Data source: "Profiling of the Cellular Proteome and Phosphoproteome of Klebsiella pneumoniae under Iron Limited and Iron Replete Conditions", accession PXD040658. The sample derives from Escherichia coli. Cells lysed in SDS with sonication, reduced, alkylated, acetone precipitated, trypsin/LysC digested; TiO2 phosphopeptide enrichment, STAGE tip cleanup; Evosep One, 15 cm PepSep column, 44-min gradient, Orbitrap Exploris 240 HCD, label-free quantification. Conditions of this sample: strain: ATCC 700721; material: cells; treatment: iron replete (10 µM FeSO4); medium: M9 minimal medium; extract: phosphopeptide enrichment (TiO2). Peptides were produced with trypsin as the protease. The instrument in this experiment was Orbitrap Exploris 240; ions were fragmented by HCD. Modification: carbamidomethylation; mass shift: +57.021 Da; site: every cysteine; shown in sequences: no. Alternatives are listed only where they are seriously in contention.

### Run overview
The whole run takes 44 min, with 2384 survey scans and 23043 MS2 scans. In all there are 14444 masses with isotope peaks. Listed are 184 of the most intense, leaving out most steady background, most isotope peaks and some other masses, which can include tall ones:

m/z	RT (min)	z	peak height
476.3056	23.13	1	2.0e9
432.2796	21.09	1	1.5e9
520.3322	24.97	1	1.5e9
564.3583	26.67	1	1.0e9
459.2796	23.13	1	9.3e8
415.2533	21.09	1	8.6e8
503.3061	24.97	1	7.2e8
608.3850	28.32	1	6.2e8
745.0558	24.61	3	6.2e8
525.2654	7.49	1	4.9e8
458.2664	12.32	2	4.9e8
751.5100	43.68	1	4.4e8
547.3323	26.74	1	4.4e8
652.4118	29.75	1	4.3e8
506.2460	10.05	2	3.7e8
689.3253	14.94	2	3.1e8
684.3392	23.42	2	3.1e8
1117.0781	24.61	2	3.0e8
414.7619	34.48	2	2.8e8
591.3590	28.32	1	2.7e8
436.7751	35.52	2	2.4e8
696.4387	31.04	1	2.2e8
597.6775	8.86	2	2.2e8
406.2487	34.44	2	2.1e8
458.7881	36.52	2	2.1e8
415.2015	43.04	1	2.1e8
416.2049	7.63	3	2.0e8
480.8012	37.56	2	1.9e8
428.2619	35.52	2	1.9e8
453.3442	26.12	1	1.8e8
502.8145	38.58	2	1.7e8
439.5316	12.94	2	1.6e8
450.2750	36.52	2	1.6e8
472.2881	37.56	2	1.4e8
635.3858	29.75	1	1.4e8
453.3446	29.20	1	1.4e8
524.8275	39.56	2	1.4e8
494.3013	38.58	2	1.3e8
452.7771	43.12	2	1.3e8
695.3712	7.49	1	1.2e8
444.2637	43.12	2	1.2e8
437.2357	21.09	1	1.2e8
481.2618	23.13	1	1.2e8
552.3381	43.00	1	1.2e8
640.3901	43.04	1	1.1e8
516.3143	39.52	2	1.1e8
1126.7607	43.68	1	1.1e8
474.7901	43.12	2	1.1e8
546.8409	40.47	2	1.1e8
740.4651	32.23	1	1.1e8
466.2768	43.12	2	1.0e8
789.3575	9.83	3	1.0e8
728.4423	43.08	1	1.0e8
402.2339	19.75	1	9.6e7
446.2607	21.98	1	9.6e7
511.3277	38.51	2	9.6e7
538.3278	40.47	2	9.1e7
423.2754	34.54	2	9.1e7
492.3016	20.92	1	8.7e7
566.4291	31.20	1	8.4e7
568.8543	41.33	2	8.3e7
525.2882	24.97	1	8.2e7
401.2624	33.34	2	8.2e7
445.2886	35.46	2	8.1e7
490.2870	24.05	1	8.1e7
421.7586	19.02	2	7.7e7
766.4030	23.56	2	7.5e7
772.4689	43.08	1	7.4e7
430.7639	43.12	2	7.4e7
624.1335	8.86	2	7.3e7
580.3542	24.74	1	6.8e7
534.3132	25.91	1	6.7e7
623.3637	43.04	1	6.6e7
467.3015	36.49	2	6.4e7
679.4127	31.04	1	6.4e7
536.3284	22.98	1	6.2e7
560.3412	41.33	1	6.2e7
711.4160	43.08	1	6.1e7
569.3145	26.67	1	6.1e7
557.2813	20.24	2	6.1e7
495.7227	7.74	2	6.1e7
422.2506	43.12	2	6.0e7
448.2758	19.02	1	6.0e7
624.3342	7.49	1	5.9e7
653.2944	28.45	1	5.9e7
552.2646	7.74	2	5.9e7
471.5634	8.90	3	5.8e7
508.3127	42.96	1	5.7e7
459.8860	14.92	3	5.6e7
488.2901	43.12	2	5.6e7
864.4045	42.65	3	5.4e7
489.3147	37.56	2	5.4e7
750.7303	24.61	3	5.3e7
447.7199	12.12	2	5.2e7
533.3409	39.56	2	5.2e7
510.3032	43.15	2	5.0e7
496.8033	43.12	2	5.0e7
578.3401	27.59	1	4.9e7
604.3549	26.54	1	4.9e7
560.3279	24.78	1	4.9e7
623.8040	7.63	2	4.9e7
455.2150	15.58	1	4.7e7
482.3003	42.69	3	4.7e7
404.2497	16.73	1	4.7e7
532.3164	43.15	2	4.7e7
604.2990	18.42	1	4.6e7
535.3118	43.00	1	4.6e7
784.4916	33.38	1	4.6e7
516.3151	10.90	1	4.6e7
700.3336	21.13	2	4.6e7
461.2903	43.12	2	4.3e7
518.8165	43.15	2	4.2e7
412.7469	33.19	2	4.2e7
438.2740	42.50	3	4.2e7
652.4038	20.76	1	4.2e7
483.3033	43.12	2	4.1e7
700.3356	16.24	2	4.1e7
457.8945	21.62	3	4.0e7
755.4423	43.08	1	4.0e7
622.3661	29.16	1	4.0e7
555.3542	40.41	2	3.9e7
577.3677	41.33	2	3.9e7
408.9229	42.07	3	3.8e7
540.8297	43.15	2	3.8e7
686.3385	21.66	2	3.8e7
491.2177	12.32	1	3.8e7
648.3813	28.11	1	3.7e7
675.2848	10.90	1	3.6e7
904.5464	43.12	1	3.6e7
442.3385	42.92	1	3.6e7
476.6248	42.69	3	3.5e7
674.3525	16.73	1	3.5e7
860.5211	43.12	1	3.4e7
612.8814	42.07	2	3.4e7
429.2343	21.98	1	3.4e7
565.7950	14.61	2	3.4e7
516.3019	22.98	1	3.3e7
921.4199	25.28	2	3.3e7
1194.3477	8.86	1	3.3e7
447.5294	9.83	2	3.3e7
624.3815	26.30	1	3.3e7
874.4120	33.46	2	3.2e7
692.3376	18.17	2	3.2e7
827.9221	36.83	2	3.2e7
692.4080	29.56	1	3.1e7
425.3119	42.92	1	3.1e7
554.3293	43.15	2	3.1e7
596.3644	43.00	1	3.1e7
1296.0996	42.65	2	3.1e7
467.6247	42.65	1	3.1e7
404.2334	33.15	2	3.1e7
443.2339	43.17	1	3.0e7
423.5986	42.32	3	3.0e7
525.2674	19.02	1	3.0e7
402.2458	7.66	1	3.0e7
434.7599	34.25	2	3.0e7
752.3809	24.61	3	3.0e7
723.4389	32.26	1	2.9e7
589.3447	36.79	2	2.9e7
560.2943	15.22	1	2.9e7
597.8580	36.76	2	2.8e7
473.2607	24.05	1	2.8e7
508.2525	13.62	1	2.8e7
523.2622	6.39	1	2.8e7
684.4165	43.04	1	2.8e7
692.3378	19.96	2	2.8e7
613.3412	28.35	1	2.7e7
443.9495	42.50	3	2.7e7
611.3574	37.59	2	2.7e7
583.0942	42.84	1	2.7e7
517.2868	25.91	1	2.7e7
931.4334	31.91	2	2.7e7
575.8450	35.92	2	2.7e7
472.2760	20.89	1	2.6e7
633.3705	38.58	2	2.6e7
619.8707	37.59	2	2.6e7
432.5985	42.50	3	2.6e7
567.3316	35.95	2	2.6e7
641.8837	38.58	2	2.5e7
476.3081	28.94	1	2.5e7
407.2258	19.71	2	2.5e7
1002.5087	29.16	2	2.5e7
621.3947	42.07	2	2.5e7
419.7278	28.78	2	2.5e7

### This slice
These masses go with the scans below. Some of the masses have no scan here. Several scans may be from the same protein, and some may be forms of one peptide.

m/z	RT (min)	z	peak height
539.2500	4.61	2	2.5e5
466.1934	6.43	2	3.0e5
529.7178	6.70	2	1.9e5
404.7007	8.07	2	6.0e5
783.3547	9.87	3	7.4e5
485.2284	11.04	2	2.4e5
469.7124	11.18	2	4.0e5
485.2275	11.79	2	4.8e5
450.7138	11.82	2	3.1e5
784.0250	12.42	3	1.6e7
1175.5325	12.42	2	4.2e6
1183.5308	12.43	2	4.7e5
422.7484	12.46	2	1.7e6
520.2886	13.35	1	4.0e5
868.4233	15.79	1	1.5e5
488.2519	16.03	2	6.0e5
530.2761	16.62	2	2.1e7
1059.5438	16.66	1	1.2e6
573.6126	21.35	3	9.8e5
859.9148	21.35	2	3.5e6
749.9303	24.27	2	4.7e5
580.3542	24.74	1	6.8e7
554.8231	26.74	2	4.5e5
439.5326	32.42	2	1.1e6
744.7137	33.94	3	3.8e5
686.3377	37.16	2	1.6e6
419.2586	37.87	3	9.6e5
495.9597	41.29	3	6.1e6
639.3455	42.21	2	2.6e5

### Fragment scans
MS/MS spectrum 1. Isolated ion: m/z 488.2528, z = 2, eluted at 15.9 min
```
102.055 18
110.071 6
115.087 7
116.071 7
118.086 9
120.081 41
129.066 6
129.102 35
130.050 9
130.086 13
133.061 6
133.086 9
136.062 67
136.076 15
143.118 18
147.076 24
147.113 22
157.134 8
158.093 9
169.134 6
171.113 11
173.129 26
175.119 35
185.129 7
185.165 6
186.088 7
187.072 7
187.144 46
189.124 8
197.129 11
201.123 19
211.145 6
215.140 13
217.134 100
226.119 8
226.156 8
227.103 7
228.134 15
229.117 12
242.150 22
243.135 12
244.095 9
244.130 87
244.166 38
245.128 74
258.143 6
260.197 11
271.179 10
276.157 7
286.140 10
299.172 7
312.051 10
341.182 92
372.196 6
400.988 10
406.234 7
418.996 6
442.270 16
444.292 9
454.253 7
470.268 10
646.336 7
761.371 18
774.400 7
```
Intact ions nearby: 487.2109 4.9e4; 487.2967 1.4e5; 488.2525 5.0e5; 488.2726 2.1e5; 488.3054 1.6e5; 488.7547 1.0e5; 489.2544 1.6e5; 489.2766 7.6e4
Annotation: 102.055 is immonium E, 129.102 is y1-H2O, 130.086 is y1-NH3, 147.113 is y1, 187.144 is a2, 197.129 is b2-H2O, 215.140 is b2, 258.143 is y2-H2O, 276.157 is y2, 761.371 is y6
Leading candidate: TLDQLEEK (90%)

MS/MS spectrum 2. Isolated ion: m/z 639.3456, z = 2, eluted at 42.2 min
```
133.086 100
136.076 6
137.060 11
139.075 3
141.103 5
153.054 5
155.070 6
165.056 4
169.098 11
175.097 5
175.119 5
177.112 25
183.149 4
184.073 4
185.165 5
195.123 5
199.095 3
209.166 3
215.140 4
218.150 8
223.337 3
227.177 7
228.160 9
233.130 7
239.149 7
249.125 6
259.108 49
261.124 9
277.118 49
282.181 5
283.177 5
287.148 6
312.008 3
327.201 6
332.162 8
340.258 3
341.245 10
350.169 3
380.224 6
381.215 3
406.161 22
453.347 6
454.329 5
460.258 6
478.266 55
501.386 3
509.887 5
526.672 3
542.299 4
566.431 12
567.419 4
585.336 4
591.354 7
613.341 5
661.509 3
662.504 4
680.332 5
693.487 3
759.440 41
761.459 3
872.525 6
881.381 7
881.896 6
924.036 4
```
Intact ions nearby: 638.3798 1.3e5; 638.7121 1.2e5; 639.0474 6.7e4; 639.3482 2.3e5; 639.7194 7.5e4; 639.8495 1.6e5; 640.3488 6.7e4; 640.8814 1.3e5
Annotation: 136.076 is immonium Y, 218.150 is y2, 249.125 is a2, 259.108 is b2-H2O, 277.118 is b2, 282.181 is internal-LPA, 332.162 is internal-PYA, 380.224 is y7(2+), 381.215 is y3, 406.161 is b3, 460.258 is y4-H2O, 478.266 is y4, 542.299 is internal-PALPY, 591.354 is y5, 759.440 is y7, 872.525 is y8
Leading candidate: (+42.01)-SFELPALPYAK (99%)

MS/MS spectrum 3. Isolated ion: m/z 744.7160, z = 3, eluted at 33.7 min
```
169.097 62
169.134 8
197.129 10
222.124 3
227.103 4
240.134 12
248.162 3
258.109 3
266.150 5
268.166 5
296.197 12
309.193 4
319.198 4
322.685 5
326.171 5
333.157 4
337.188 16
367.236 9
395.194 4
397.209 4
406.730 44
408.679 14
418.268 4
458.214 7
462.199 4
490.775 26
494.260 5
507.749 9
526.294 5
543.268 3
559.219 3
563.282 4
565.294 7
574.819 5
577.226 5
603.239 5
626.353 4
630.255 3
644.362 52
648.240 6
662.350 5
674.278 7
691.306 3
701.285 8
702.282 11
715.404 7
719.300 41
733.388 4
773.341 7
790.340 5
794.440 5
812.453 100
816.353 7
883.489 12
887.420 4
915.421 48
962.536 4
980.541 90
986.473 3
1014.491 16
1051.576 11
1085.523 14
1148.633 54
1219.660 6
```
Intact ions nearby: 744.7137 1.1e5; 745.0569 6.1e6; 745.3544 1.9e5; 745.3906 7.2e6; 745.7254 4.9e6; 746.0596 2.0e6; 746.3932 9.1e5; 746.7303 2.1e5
Annotation: none
Leading candidate: no peptide assigned

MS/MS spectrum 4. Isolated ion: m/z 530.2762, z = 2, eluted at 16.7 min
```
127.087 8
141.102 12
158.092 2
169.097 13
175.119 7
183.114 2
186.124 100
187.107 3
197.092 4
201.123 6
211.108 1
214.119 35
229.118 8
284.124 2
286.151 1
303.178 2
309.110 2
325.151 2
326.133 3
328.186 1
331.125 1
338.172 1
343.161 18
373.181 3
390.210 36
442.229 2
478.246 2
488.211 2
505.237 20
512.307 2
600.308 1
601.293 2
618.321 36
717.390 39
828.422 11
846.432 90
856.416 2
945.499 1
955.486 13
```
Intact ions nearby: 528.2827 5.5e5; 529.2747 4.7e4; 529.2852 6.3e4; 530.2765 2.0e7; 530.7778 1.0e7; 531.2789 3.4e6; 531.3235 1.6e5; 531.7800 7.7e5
Annotation: 158.092 is y1-NH3, 175.119 is y1, 186.124 is a2, 197.092 is b2-NH3, 201.123 is internal-VE-CO, 211.108 is internal-VE-H2O, 214.119 is b2, 229.118 is internal-VE, 286.151 is y3-NH3, 303.178 is y3, 325.151 is b3-H2O, 326.133 is b3-NH3, 328.186 is internal-VEV, 331.125 is internal-DSGA, 343.161 is b3, 373.181 is y4-NH3, 390.210 is y4, 442.229 is b4, 488.211 is y5-NH3, 505.237 is y5, 600.308 is y6-H2O, 601.293 is y6-NH3, 618.321 is y6, 717.390 is y7, 828.422 is y8-H2O, 846.432 is y8, 945.499 is y9
Leading candidate: NVEVLDSGAR (99%)

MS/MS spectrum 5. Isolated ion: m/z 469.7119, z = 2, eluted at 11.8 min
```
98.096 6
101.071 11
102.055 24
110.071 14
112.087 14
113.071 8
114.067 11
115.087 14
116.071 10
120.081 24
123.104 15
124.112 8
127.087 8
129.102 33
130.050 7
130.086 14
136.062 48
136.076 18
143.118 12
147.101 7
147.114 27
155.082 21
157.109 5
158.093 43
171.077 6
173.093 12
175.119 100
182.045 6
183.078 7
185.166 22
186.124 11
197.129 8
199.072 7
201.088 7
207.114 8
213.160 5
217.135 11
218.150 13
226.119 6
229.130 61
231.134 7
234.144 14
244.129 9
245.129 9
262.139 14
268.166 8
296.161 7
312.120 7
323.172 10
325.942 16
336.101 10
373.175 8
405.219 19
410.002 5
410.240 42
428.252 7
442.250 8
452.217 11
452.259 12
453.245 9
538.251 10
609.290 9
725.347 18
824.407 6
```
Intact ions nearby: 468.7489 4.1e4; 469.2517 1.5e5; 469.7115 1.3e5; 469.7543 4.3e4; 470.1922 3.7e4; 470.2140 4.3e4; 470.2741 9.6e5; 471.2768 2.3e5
Annotation: 102.055 is a1, 120.081 is immonium F, 129.102 is y1-H2O, 130.086 is y1-NH3, 147.114 is y1, 173.093 is a2, 183.078 is b2-H2O, 201.088 is b2, 244.129 is y2-H2O, 262.139 is y2, 312.120 is b3-H2O, 373.175 is y3-H2O, 538.251 is y4, 609.290 is y5
Leading candidate: EAEAFEDK (99%)
Protein: Tol-Pal system protein TolQ (tolQ, P0ABV0, Escherichia coli)

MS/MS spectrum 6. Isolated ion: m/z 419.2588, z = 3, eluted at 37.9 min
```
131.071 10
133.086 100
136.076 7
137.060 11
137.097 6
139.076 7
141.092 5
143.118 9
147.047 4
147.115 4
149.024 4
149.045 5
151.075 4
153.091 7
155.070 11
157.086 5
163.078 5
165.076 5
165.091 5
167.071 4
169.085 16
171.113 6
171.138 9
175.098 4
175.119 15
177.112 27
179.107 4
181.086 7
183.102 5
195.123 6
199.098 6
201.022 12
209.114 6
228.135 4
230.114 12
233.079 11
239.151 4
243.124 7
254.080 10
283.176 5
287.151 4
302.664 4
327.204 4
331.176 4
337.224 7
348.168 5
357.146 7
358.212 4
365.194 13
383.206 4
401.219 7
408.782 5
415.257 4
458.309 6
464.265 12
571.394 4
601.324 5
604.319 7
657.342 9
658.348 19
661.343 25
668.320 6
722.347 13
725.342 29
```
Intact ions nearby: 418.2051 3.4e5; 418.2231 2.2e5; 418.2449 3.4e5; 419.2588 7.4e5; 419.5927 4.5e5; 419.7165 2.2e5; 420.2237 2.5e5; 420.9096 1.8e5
Annotation: none
Leading candidate: unidentified

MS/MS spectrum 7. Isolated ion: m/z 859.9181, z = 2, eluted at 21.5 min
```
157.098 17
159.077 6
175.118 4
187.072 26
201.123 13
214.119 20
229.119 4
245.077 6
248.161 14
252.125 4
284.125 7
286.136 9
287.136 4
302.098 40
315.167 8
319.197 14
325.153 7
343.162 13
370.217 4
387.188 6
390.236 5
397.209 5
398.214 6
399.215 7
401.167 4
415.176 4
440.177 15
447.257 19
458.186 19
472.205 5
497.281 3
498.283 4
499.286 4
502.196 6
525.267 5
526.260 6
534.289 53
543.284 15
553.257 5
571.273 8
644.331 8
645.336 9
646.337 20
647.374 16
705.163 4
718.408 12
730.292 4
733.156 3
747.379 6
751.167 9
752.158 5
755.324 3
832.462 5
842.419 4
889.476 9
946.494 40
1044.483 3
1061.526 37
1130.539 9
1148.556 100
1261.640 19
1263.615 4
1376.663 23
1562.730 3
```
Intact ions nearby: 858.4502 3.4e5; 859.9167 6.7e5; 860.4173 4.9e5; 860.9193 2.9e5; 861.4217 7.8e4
Annotation: 157.098 is b2, 159.077 is internal-GE-CO, 187.072 is internal-GE, 201.123 is internal-IS, 214.119 is b3, 229.119 is internal-DI, 245.077 is internal-ED, 248.161 is y2, 287.136 is internal-SGAA, 302.098 is internal-GED, 315.167 is a4, 319.197 is y3, 325.153 is b4-H2O, 343.162 is b4, 390.236 is y4, 401.167 is internal-VGED, 440.177 is b5-H2O, 447.257 is y5, 458.186 is b5, 534.289 is y6, 553.257 is b6-H2O, 571.273 is b6, 647.374 is y7, 718.408 is y8, 755.324 is b8-H2O, 832.462 is y9, 889.476 is y10, 946.494 is y11, 1061.526 is y12, 1130.539 is y13-H2O, 1148.556 is y13, 1261.640 is y14, 1376.663 is y15, 1562.730 is y17
Leading candidate: GVGEDISDGGNAISGAATK (99%)
Protein: Entericidin B (ecnB, P0ADB9, Escherichia coli)

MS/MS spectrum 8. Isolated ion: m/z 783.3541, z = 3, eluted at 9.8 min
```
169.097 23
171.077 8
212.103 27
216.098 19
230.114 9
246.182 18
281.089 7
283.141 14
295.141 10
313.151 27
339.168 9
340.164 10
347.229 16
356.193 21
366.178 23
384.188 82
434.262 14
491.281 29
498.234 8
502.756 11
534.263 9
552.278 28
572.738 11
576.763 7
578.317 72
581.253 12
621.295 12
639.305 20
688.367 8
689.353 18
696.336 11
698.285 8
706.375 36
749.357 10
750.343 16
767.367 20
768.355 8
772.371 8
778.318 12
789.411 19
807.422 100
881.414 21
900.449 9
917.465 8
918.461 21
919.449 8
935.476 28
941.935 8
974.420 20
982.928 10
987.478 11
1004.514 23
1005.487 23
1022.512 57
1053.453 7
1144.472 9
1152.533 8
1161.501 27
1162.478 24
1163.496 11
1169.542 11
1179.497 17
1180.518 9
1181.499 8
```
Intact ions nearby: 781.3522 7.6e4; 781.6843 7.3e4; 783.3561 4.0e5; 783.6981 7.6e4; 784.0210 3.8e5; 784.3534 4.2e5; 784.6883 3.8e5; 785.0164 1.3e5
Annotation: 169.097 is b2, 212.103 is internal-PN, 216.098 is internal-NT, 230.114 is internal-QT, 246.182 is y2, 283.141 is b3, 295.141 is internal-PNT-H2O, 313.151 is internal-PNT, 347.229 is y3, 356.193 is a4, 366.178 is b4-H2O, 384.188 is b4, 434.262 is y4, 491.281 is y5, 498.234 is internal-PASGAN, 502.756 is y10-H2O(2+), 534.263 is b6-H2O, 552.278 is b6, 576.763 is y11-NH3(2+), 578.317 is y6, 621.295 is b7-H2O, 639.305 is b7, 688.367 is y7-H2O, 689.353 is y7-NH3, 696.336 is b8, 706.375 is y7, 749.357 is b9-H2O, 750.343 is b9-NH3, 767.367 is b9, 789.411 is y8-H2O, 807.422 is y8, 881.414 is b10, 917.465 is y9-H2O, 918.461 is y9-NH3, 935.476 is y9, 974.420 is y21-NH3(2+), 982.928 is y21(2+), 1004.514 is y10-H2O, 1005.487 is y10-NH3, 1022.512 is y10, 1053.453 is b12, 1152.533 is y11-NH3, 1161.501 is b14-H2O, 1162.478 is b14-NH3, 1169.542 is y11, 1179.497 is b14
Leading candidate: APNTPASGANGDGS(-18.01)M(+15.99)SQTQSGSTVK (75%) / APNTPASGANGD(-18.01)GSM(+15.99)SQTQSGSTVK (10%)
The site of the modification is ambiguous.
Protein: Protease 1 (P15636, Achromobacter lyticus), a common contaminant

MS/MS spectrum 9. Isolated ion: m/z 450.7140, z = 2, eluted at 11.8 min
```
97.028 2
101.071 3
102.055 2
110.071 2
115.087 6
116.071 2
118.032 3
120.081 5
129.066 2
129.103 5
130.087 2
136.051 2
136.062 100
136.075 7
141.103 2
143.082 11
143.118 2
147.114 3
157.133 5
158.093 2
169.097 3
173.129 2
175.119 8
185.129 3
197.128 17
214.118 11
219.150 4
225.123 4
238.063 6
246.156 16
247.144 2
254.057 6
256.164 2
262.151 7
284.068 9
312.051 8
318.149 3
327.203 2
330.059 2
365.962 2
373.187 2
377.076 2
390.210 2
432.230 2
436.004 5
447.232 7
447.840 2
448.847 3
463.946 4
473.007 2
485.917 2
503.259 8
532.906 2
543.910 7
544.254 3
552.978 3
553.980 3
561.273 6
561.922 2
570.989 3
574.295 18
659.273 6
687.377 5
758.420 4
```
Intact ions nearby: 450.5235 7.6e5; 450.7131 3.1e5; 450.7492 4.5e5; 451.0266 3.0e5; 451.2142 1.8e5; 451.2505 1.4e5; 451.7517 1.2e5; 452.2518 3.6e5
Annotation: 101.071 is immonium Q, 158.093 is y1-NH3, 175.119 is y1, 197.128 is a2, 225.123 is b2, 262.151 is y2, 373.187 is y3-NH3, 390.210 is y3, 447.232 is y4, 561.273 is y5, 659.273 is y6-NH3
Leading candidate: (-17.03)-QLDNGQSR (99%)
Protein: Aspartate-semialdehyde dehydrogenase (asd, P0A9R0, Escherichia coli)
Another precursor seems to contribute: AAALAAADAR, charge 2, m/z 450.75; its peaks: 143.082 is b2, 214.118 is b3, 246.156 is y2, 327.203 is b4, 503.259 is y5, 574.295 is y6, 687.377 is y7, 758.420 is y8

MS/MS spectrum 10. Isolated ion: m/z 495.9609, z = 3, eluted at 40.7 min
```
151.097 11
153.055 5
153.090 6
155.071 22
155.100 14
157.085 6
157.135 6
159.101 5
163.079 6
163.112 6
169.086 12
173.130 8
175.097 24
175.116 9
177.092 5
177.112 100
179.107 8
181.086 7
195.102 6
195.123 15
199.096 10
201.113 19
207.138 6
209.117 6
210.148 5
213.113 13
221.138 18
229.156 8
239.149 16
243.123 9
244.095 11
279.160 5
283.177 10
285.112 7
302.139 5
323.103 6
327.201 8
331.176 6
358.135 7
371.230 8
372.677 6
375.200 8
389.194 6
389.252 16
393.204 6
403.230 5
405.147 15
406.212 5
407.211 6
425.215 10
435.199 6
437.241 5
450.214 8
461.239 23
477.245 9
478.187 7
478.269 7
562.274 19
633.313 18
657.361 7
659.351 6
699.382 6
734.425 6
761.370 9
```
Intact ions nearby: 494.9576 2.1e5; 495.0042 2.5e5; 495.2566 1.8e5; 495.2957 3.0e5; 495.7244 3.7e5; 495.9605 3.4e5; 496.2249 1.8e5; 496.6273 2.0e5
Annotation: none
Leading candidate: none found

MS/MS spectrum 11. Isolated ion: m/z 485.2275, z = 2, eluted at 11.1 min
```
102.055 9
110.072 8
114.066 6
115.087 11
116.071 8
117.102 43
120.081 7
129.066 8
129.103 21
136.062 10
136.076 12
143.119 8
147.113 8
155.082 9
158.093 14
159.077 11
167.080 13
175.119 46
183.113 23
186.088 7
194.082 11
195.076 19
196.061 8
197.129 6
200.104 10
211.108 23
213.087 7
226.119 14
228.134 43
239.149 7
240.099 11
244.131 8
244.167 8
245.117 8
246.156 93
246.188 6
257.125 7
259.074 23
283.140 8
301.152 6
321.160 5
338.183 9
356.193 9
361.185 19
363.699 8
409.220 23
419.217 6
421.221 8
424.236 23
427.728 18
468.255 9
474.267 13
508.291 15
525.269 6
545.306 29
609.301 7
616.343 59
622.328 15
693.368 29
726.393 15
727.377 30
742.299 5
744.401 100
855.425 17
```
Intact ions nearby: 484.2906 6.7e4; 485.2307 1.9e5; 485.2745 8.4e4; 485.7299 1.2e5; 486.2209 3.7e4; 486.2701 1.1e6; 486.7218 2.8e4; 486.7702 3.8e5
Annotation: 102.055 is a1, 136.076 is immonium Y, 158.093 is y1-NH3, 175.119 is y1, 213.087 is b2-CH4SO, 259.074 is b2-H2O, 321.160 is y2-NH3, 338.183 is y2, 409.220 is y3, 508.291 is y4, 622.328 is y5, 693.368 is y6
Leading candidate: EM(+15.99)ANVAYR (99%)
Protein: Adenylosuccinate lyase (purB, P0AB89, Escherichia coli)

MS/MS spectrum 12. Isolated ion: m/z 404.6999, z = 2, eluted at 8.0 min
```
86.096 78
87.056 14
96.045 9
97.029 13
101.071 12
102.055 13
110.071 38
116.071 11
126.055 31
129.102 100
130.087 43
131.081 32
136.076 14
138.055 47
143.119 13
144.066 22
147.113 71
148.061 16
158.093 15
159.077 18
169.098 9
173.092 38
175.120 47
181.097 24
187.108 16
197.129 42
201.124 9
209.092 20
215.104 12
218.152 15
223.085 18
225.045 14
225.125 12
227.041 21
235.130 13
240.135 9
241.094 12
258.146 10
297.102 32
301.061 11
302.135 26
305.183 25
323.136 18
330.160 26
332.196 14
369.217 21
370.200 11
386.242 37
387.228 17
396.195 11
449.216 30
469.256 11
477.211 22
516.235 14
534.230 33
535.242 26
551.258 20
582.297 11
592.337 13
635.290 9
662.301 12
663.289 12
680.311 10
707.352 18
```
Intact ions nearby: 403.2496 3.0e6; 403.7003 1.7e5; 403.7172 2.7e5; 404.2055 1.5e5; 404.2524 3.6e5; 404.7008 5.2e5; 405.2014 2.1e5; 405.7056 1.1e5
Annotation: 86.096 is immonium L/I, 101.071 is immonium Q, 110.071 is immonium H, 129.102 is y1-H2O, 130.087 is y1-NH3, 147.113 is y1, 197.129 is a2, 225.125 is b2, 235.130 is y4(2+), 258.146 is y2-NH3, 323.136 is b6-NH3(2+), 332.196 is y3, 396.195 is p-NH3(2+), 449.216 is a4, 469.256 is y4, 477.211 is b4, 534.230 is b5, 662.301 is b6
Leading candidate: (-17.03)-QLDHGQK (99%)

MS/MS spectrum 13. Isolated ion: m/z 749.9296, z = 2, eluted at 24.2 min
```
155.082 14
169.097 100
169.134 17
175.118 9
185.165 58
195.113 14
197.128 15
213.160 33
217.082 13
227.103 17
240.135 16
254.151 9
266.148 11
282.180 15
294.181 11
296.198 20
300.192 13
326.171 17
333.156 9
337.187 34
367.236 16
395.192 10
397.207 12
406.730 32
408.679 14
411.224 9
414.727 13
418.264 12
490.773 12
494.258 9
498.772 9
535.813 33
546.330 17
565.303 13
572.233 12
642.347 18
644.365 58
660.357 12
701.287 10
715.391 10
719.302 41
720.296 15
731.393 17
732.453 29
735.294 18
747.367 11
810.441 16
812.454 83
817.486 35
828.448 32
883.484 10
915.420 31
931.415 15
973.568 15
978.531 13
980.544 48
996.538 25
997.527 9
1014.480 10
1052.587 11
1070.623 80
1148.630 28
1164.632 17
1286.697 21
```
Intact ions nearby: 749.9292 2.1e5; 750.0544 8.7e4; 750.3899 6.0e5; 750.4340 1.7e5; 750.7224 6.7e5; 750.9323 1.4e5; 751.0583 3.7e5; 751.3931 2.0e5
Annotation: 185.165 is a2, 213.160 is b2, 254.151 is internal-PGV, 282.180 is b3-H2O, 300.192 is b3, 411.224 is b4-H2O, 535.813 is y12(2+), 546.330 is y6, 565.303 is b6-H2O, 817.486 is y9, 973.568 is y11, 1070.623 is y12, 1164.632 is b13-H2O, 1286.697 is y14
Leading candidate: LVSEPGVGTIATGVAK (90%)
Protein: Glutamate synthase [NADPH] large chain (gltB, P09831, Escherichia coli)

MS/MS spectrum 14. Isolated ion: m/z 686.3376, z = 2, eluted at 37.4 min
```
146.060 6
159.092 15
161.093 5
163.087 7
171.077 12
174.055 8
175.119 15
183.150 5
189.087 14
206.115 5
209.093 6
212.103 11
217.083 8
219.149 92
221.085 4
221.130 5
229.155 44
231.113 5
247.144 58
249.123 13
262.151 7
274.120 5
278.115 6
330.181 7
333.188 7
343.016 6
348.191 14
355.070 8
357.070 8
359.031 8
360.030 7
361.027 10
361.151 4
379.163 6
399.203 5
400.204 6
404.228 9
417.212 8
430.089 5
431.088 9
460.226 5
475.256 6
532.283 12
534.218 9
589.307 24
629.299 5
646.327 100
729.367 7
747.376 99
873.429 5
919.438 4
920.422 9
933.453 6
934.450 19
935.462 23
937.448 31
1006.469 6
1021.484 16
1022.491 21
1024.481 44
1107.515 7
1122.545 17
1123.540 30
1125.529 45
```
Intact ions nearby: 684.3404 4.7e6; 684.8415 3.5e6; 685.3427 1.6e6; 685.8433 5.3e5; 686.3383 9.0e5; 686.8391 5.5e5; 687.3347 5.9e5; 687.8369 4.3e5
Annotation: 159.092 is immonium W, 161.093 is internal-TS-CO, 171.077 is internal-TS-H2O, 175.119 is y1, 189.087 is internal-TS, 219.149 is a2, 221.130 is internal-FT-CO, 231.113 is internal-FT-H2O, 247.144 is b2, 249.123 is internal-FT, 262.151 is y2, 278.115 is internal-SW(+3.99), 330.181 is b3-H2O, 333.188 is y3, 348.191 is b3, 361.151 is internal-TSW(+3.99)-H2O, 379.163 is internal-TSW(+3.99), 404.228 is y4, 417.212 is b4-H2O, 460.226 is y10-H2O(2+), 532.283 is y6, 589.307 is y7, 629.299 is y8-NH3, 646.327 is y8, 729.367 is y9-H2O, 747.376 is y9, 919.438 is y10-H2O, 920.422 is y10-NH3, 937.448 is y10, 1006.469 is y11-H2O, 1021.484 is b11-H2O, 1022.491 is b11-H2O M+1, 1024.481 is y11, 1107.515 is y12-H2O, 1125.529 is y12
Leading candidate: VFTSW(+3.99)TGGGAAASR (90%)
Protein: Protease 1 (P15636, Achromobacter lyticus), a common contaminant

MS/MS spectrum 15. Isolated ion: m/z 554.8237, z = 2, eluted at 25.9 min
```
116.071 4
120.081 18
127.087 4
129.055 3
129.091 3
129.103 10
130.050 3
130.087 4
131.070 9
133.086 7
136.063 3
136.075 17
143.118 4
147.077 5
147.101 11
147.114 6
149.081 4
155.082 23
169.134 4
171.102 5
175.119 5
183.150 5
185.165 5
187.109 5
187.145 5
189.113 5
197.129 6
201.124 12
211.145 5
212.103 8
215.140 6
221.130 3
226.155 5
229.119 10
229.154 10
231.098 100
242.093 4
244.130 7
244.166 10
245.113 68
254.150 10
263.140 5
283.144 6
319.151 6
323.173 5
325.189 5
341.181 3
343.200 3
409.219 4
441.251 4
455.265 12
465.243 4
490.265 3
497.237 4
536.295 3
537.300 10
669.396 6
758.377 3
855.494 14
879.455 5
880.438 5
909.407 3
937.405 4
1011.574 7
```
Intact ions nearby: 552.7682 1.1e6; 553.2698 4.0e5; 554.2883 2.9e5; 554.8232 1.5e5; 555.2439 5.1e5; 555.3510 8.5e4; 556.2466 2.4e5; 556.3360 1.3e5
Annotation: none
Leading candidate: unidentified

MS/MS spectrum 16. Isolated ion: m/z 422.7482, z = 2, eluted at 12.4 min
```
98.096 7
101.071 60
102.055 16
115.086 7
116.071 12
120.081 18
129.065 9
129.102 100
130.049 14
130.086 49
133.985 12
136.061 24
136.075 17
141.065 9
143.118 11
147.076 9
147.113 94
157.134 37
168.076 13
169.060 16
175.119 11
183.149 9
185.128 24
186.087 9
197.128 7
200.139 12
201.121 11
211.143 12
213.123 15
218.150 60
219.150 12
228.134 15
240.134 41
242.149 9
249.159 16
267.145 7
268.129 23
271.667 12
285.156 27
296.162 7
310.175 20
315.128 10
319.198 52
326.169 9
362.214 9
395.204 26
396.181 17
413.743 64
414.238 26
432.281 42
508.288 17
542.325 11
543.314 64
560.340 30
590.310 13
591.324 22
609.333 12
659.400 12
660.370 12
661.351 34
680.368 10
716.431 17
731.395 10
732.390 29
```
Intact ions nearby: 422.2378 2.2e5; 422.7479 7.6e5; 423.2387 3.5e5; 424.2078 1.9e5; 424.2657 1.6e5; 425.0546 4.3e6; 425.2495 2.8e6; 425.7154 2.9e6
Annotation: 101.071 is a1, 129.102 is y1-H2O, 130.086 is y1-NH3, 147.113 is y1, 168.076 is b2-H2O, 169.060 is b2-NH3, 186.087 is b2, 200.139 is y2-H2O, 201.121 is y2-NH3, 218.150 is y2, 228.134 is internal-VQ, 242.149 is internal-QL, 267.145 is b3-H2O, 268.129 is b3-NH3, 271.667 is y5-H2O(2+), 285.156 is b3, 319.198 is y3, 395.204 is b4-H2O, 413.743 is p-H2O(2+), 414.238 is p-NH3(2+), 432.281 is y4, 508.288 is b5-H2O, 542.325 is y5-H2O, 543.314 is y5-NH3, 560.340 is y5, 609.333 is b6-H2O, 659.400 is y6, 680.368 is b7-H2O, 716.431 is y7
Leading candidate: QGVQLTAK (99%)

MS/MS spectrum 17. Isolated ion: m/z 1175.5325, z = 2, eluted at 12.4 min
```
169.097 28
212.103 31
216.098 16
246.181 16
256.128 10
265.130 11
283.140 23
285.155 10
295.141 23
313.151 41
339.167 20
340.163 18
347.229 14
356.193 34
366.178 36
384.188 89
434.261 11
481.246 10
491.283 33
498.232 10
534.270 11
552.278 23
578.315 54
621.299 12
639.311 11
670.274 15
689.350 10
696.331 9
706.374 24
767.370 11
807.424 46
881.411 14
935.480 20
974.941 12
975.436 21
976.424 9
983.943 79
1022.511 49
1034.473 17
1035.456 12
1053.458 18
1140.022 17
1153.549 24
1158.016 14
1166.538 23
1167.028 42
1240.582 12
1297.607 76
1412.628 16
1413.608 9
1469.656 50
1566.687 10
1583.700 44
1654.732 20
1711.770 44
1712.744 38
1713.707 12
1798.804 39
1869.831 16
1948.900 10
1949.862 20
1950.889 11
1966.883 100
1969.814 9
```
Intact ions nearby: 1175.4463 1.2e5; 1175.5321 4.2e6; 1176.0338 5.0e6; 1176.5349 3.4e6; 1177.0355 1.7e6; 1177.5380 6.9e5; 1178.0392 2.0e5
Annotation: 169.097 is b2, 212.103 is internal-PN, 216.098 is internal-NT, 246.181 is y2, 256.128 is internal-PAS, 265.130 is b3-H2O, 283.140 is b3, 295.141 is internal-PNT-H2O, 313.151 is internal-PNT, 347.229 is y3, 356.193 is a4, 366.178 is b4-H2O, 384.188 is b4, 434.261 is y4, 481.246 is b5, 491.283 is y5, 498.232 is internal-PASGAN, 534.270 is b6-H2O, 552.278 is b6, 578.315 is y6, 621.299 is b7-H2O, 639.311 is b7, 689.350 is y7-NH3, 696.331 is b8, 706.374 is y7, 767.370 is b9, 807.424 is y8, 881.411 is b10, 935.480 is y9, 974.941 is y21-H2O(2+), 975.436 is y21-NH3(2+), 983.943 is y21(2+), 1022.511 is y10, 1034.473 is y22(2+), 1035.456 is b12-H2O, 1053.458 is b12, 1140.022 is y24(2+), 1153.549 is y11, 1166.538 is p-H2O(2+), 1167.028 is p-NH3(2+), 1240.582 is y12, 1297.607 is y13, 1412.628 is y14, 1469.656 is y15, 1583.700 is y16, 1654.732 is y17, 1711.770 is y18, 1798.804 is y19, 1869.831 is y20, 1949.862 is y21-NH3, 1966.883 is y21
Leading candidate: APNTPASGANGDGSMSQTQSGSTVK (99%)
Protein: Protease 1 (P15636, Achromobacter lyticus), a common contaminant

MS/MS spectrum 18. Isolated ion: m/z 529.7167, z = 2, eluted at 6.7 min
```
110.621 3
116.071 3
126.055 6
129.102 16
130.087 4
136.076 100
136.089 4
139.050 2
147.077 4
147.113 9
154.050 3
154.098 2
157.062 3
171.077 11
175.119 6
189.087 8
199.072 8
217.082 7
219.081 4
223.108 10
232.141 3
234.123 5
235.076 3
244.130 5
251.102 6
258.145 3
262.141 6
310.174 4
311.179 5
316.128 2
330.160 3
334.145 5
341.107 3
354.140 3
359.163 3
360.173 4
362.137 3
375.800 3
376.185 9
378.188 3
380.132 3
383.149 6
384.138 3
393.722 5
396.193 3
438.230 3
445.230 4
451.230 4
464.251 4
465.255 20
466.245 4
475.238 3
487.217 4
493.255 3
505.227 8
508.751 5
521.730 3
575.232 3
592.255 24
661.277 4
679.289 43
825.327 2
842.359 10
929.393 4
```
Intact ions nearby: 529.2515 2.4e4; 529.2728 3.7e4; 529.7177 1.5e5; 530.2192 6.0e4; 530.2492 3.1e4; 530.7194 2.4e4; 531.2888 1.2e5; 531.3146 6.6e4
Annotation: 129.102 is y1-H2O, 130.087 is y1-NH3, 136.076 is immonium Y, 147.113 is y1, 189.087 is a2, 199.072 is b2-H2O, 217.082 is b2, 223.108 is internal-SY-CO, 244.130 is y2-H2O, 251.102 is internal-SY, 262.141 is y2, 359.163 is y3-NH3, 362.137 is b3-H2O, 376.185 is y3, 487.217 is y4-H2O, 505.227 is y4, 575.232 is y5-NH3, 592.255 is y5, 661.277 is y6-H2O, 679.289 is y6, 825.327 is y7-NH3, 842.359 is y7, 929.393 is y8
Leading candidate: ESYSSENDK (99%)
Protein: T-protein (tyrA, P07023, Escherichia coli)

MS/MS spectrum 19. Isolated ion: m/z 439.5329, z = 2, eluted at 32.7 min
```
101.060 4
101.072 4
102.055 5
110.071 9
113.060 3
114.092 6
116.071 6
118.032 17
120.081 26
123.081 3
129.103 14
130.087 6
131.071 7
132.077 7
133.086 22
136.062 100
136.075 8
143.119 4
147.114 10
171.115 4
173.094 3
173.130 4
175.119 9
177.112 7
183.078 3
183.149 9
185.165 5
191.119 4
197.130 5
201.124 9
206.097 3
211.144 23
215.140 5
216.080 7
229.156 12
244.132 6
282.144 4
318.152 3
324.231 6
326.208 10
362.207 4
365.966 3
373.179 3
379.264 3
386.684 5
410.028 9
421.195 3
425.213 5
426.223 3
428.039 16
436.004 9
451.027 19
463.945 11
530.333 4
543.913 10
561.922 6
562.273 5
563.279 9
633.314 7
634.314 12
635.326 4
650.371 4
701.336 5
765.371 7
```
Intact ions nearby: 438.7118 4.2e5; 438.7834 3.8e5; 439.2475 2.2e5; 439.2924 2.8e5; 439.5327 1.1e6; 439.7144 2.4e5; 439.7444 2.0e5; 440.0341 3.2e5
Annotation: none
Leading candidate: not identified

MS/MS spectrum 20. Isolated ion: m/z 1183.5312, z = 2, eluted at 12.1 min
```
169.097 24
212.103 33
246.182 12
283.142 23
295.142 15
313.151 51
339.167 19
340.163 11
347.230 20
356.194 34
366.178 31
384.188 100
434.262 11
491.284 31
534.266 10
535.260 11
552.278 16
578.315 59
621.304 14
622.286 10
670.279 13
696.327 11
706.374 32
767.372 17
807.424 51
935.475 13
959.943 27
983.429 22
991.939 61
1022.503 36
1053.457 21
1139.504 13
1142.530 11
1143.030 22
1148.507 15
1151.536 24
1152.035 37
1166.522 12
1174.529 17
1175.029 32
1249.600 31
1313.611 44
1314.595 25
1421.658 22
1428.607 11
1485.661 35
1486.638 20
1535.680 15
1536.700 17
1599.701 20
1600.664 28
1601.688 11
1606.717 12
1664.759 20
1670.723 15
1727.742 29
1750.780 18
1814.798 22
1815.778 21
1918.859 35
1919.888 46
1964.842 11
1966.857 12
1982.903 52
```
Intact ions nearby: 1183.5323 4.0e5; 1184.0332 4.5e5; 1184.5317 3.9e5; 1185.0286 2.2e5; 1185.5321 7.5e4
Compared with scan 17, this peptide measures about 16.00 Da heavier. Recurring here: that scan's y3, y4, y5, y6, y7, y8, y9 and y10. Moved by the same mass: that scan's y13 to 1313.611, y14 to 1428.607, y15 to 1485.661, y16 to 1599.701, y17 to 1670.723.
Annotation: 169.097 is b2, 212.103 is internal-PN, 246.182 is y2, 283.142 is b3, 295.142 is internal-PNT-H2O, 313.151 is internal-PNT, 347.230 is y3, 356.194 is a4, 366.178 is b4-H2O, 384.188 is b4, 434.262 is y4, 491.284 is y5, 534.266 is b6-H2O, 535.260 is b6-NH3, 552.278 is b6, 578.315 is y6, 621.304 is b7-H2O, 622.286 is b7-NH3, 696.327 is b8, 706.374 is y7, 767.372 is b9, 807.424 is y8, 935.475 is y9, 959.943 is y21-CH4SO(2+), 983.429 is y21-NH3(2+), 991.939 is y21(2+), 1022.503 is y10, 1053.457 is b12, 1139.504 is y24-NH3(2+), 1151.536 is y11-H2O, 1174.529 is p-H2O(2+), 1175.029 is p-NH3(2+), 1249.600 is y13-CH4SO, 1313.611 is y13, 1421.658 is y15-CH4SO, 1428.607 is y14, 1485.661 is y15, 1599.701 is y16, 1670.723 is y17, 1727.742 is y18, 1750.780 is y19-CH4SO, 1814.798 is y19, 1964.842 is y21-H2O, 1982.903 is y21
Leading candidate: APNTPASGANGDGSM(+15.99)SQTQSGSTVK (99%)
Protein: Protease 1 (P15636, Achromobacter lyticus), a common contaminant

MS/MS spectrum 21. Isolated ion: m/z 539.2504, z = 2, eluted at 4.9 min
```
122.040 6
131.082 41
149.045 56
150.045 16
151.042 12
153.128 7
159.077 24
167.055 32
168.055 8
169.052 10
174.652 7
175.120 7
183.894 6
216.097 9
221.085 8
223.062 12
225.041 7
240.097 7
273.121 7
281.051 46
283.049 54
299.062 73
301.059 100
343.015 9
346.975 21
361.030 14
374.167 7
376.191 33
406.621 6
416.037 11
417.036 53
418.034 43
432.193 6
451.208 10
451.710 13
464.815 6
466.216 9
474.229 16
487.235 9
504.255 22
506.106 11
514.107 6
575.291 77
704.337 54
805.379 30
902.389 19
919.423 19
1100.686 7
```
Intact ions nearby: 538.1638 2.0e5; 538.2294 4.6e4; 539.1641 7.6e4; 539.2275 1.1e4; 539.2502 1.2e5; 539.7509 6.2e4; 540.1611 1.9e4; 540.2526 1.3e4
Annotation: 131.082 is a2, 159.077 is b2, 175.120 is y1, 273.121 is b3, 374.167 is b4, 376.191 is y4, 451.208 is y9-H2O(2+), 451.710 is y9-NH3(2+), 487.235 is y5-NH3, 504.255 is y5, 575.291 is y6, 704.337 is y7, 805.379 is y8, 902.389 is y9-NH3, 919.423 is y9
Leading candidate: SANTEAQGSGR (99%)
Protein: Protein translocase subunit SecE (secE, P0AG98, Escherichia coli)

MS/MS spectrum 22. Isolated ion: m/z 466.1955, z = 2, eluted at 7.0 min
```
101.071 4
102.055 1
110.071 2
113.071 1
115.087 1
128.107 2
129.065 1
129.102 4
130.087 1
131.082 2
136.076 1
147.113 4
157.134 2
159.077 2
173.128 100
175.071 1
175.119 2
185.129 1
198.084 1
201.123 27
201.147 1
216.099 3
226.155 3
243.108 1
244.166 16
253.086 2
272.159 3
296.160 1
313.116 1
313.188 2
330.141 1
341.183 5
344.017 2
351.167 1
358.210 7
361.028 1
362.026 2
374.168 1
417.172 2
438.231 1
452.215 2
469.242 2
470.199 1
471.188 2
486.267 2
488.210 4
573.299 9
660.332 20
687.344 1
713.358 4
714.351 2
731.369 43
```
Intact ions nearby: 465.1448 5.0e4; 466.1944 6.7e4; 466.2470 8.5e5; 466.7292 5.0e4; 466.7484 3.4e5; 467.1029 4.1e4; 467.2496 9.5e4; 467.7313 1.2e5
Annotation: none
Leading candidate: no reliable match
Several fragments fit a peptide of similar m/z: SLASSQNPK, charge 2, m/z 466.25; its peaks: 147.113 is y1, 201.123 is b2, 244.166 is y2, 272.159 is b3, 358.210 is y3, 486.267 is y4, 573.299 is y5, 660.332 is y6, 731.369 is y7

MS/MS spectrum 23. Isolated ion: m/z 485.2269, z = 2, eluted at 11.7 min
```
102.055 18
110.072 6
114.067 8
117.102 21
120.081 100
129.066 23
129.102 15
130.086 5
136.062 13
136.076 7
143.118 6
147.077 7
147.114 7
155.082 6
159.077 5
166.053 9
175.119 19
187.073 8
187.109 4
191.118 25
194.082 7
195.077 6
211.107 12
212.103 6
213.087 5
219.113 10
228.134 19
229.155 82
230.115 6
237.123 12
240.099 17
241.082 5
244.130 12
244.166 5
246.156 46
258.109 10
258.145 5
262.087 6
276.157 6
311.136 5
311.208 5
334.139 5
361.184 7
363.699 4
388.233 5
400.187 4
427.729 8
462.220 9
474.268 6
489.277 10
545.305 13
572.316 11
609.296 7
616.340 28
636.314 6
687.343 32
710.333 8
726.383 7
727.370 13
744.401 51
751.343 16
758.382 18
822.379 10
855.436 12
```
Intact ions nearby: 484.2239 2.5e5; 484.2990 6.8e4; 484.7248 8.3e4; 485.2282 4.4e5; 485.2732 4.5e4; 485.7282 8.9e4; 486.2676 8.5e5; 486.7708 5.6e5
Annotation: 120.081 is immonium F, 175.119 is y1, 191.118 is a2, 219.113 is b2, 334.139 is b3, 388.233 is y3, 489.277 is y4, 572.316 is y5-CH4SO, 636.314 is y5, 687.343 is y6-CH4SO, 751.343 is y6, 758.382 is y7-CH4SO, 822.379 is y7
Leading candidate: FADM(+15.99)TNVR (99%)

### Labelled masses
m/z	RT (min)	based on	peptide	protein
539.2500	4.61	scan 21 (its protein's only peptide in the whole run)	SANTEAQGSGR	secE (rests on one peptide)
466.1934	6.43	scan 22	unknown	-
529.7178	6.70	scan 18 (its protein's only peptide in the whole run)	ESYSSENDK	tyrA (rests on one peptide)
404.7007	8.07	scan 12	(-17.03)-QLDHGQK	-
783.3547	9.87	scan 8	APNTPASGANGDGS(-18.01)M(+15.99)SQTQSGSTVK (site uncertain)	Protease 1 (P15636) of Achromobacter lyticus, a contaminant
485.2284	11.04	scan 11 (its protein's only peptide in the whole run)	EM(+15.99)ANVAYR	purB (rests on one peptide)
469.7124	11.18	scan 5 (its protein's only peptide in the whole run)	EAEAFEDK	tolQ (rests on one peptide)
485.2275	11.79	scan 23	FADM(+15.99)TNVR	-
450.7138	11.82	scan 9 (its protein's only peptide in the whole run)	(-17.03)-QLDNGQSR	asd (rests on one peptide)
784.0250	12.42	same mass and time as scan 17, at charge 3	APNTPASGANGDGSMSQTQSGSTVK	Protease 1 (P15636) of Achromobacter lyticus, a contaminant
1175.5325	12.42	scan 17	APNTPASGANGDGSMSQTQSGSTVK	Protease 1 (P15636) of Achromobacter lyticus, a contaminant
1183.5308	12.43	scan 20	APNTPASGANGDGSM(+15.99)SQTQSGSTVK	Protease 1 (P15636) of Achromobacter lyticus, a contaminant
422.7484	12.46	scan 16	QGVQLTAK	-
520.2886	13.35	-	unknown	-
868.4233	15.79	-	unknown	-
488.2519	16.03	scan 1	TLDQLEEK	-
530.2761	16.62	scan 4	NVEVLDSGAR	-
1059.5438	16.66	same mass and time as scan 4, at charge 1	NVEVLDSGAR	-
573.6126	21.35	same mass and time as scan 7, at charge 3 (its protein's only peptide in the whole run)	GVGEDISDGGNAISGAATK	ecnB (rests on one peptide)
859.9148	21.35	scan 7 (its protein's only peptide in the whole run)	GVGEDISDGGNAISGAATK	ecnB (rests on one peptide)
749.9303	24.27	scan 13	LVSEPGVGTIATGVAK	gltB
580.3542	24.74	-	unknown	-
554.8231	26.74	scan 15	unknown	-
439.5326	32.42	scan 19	unknown	-
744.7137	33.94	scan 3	unknown	-
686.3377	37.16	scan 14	VFTSW(+3.99)TGGGAAASR	Protease 1 (P15636) of Achromobacter lyticus, a contaminant
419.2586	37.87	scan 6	unknown	-
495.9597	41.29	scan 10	likely an ethoxylated polymer, in a series with steps of C2H4O	-
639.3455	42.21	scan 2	(+42.01)-SFELPALPYAK	-

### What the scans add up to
- Scans 8, 14, 17 and 20: 2 peptides of Protease 1 (P15636, Achromobacter lyticus), a common contaminant. These scans cover residues 287-311 and 435-448 of its 653 residues.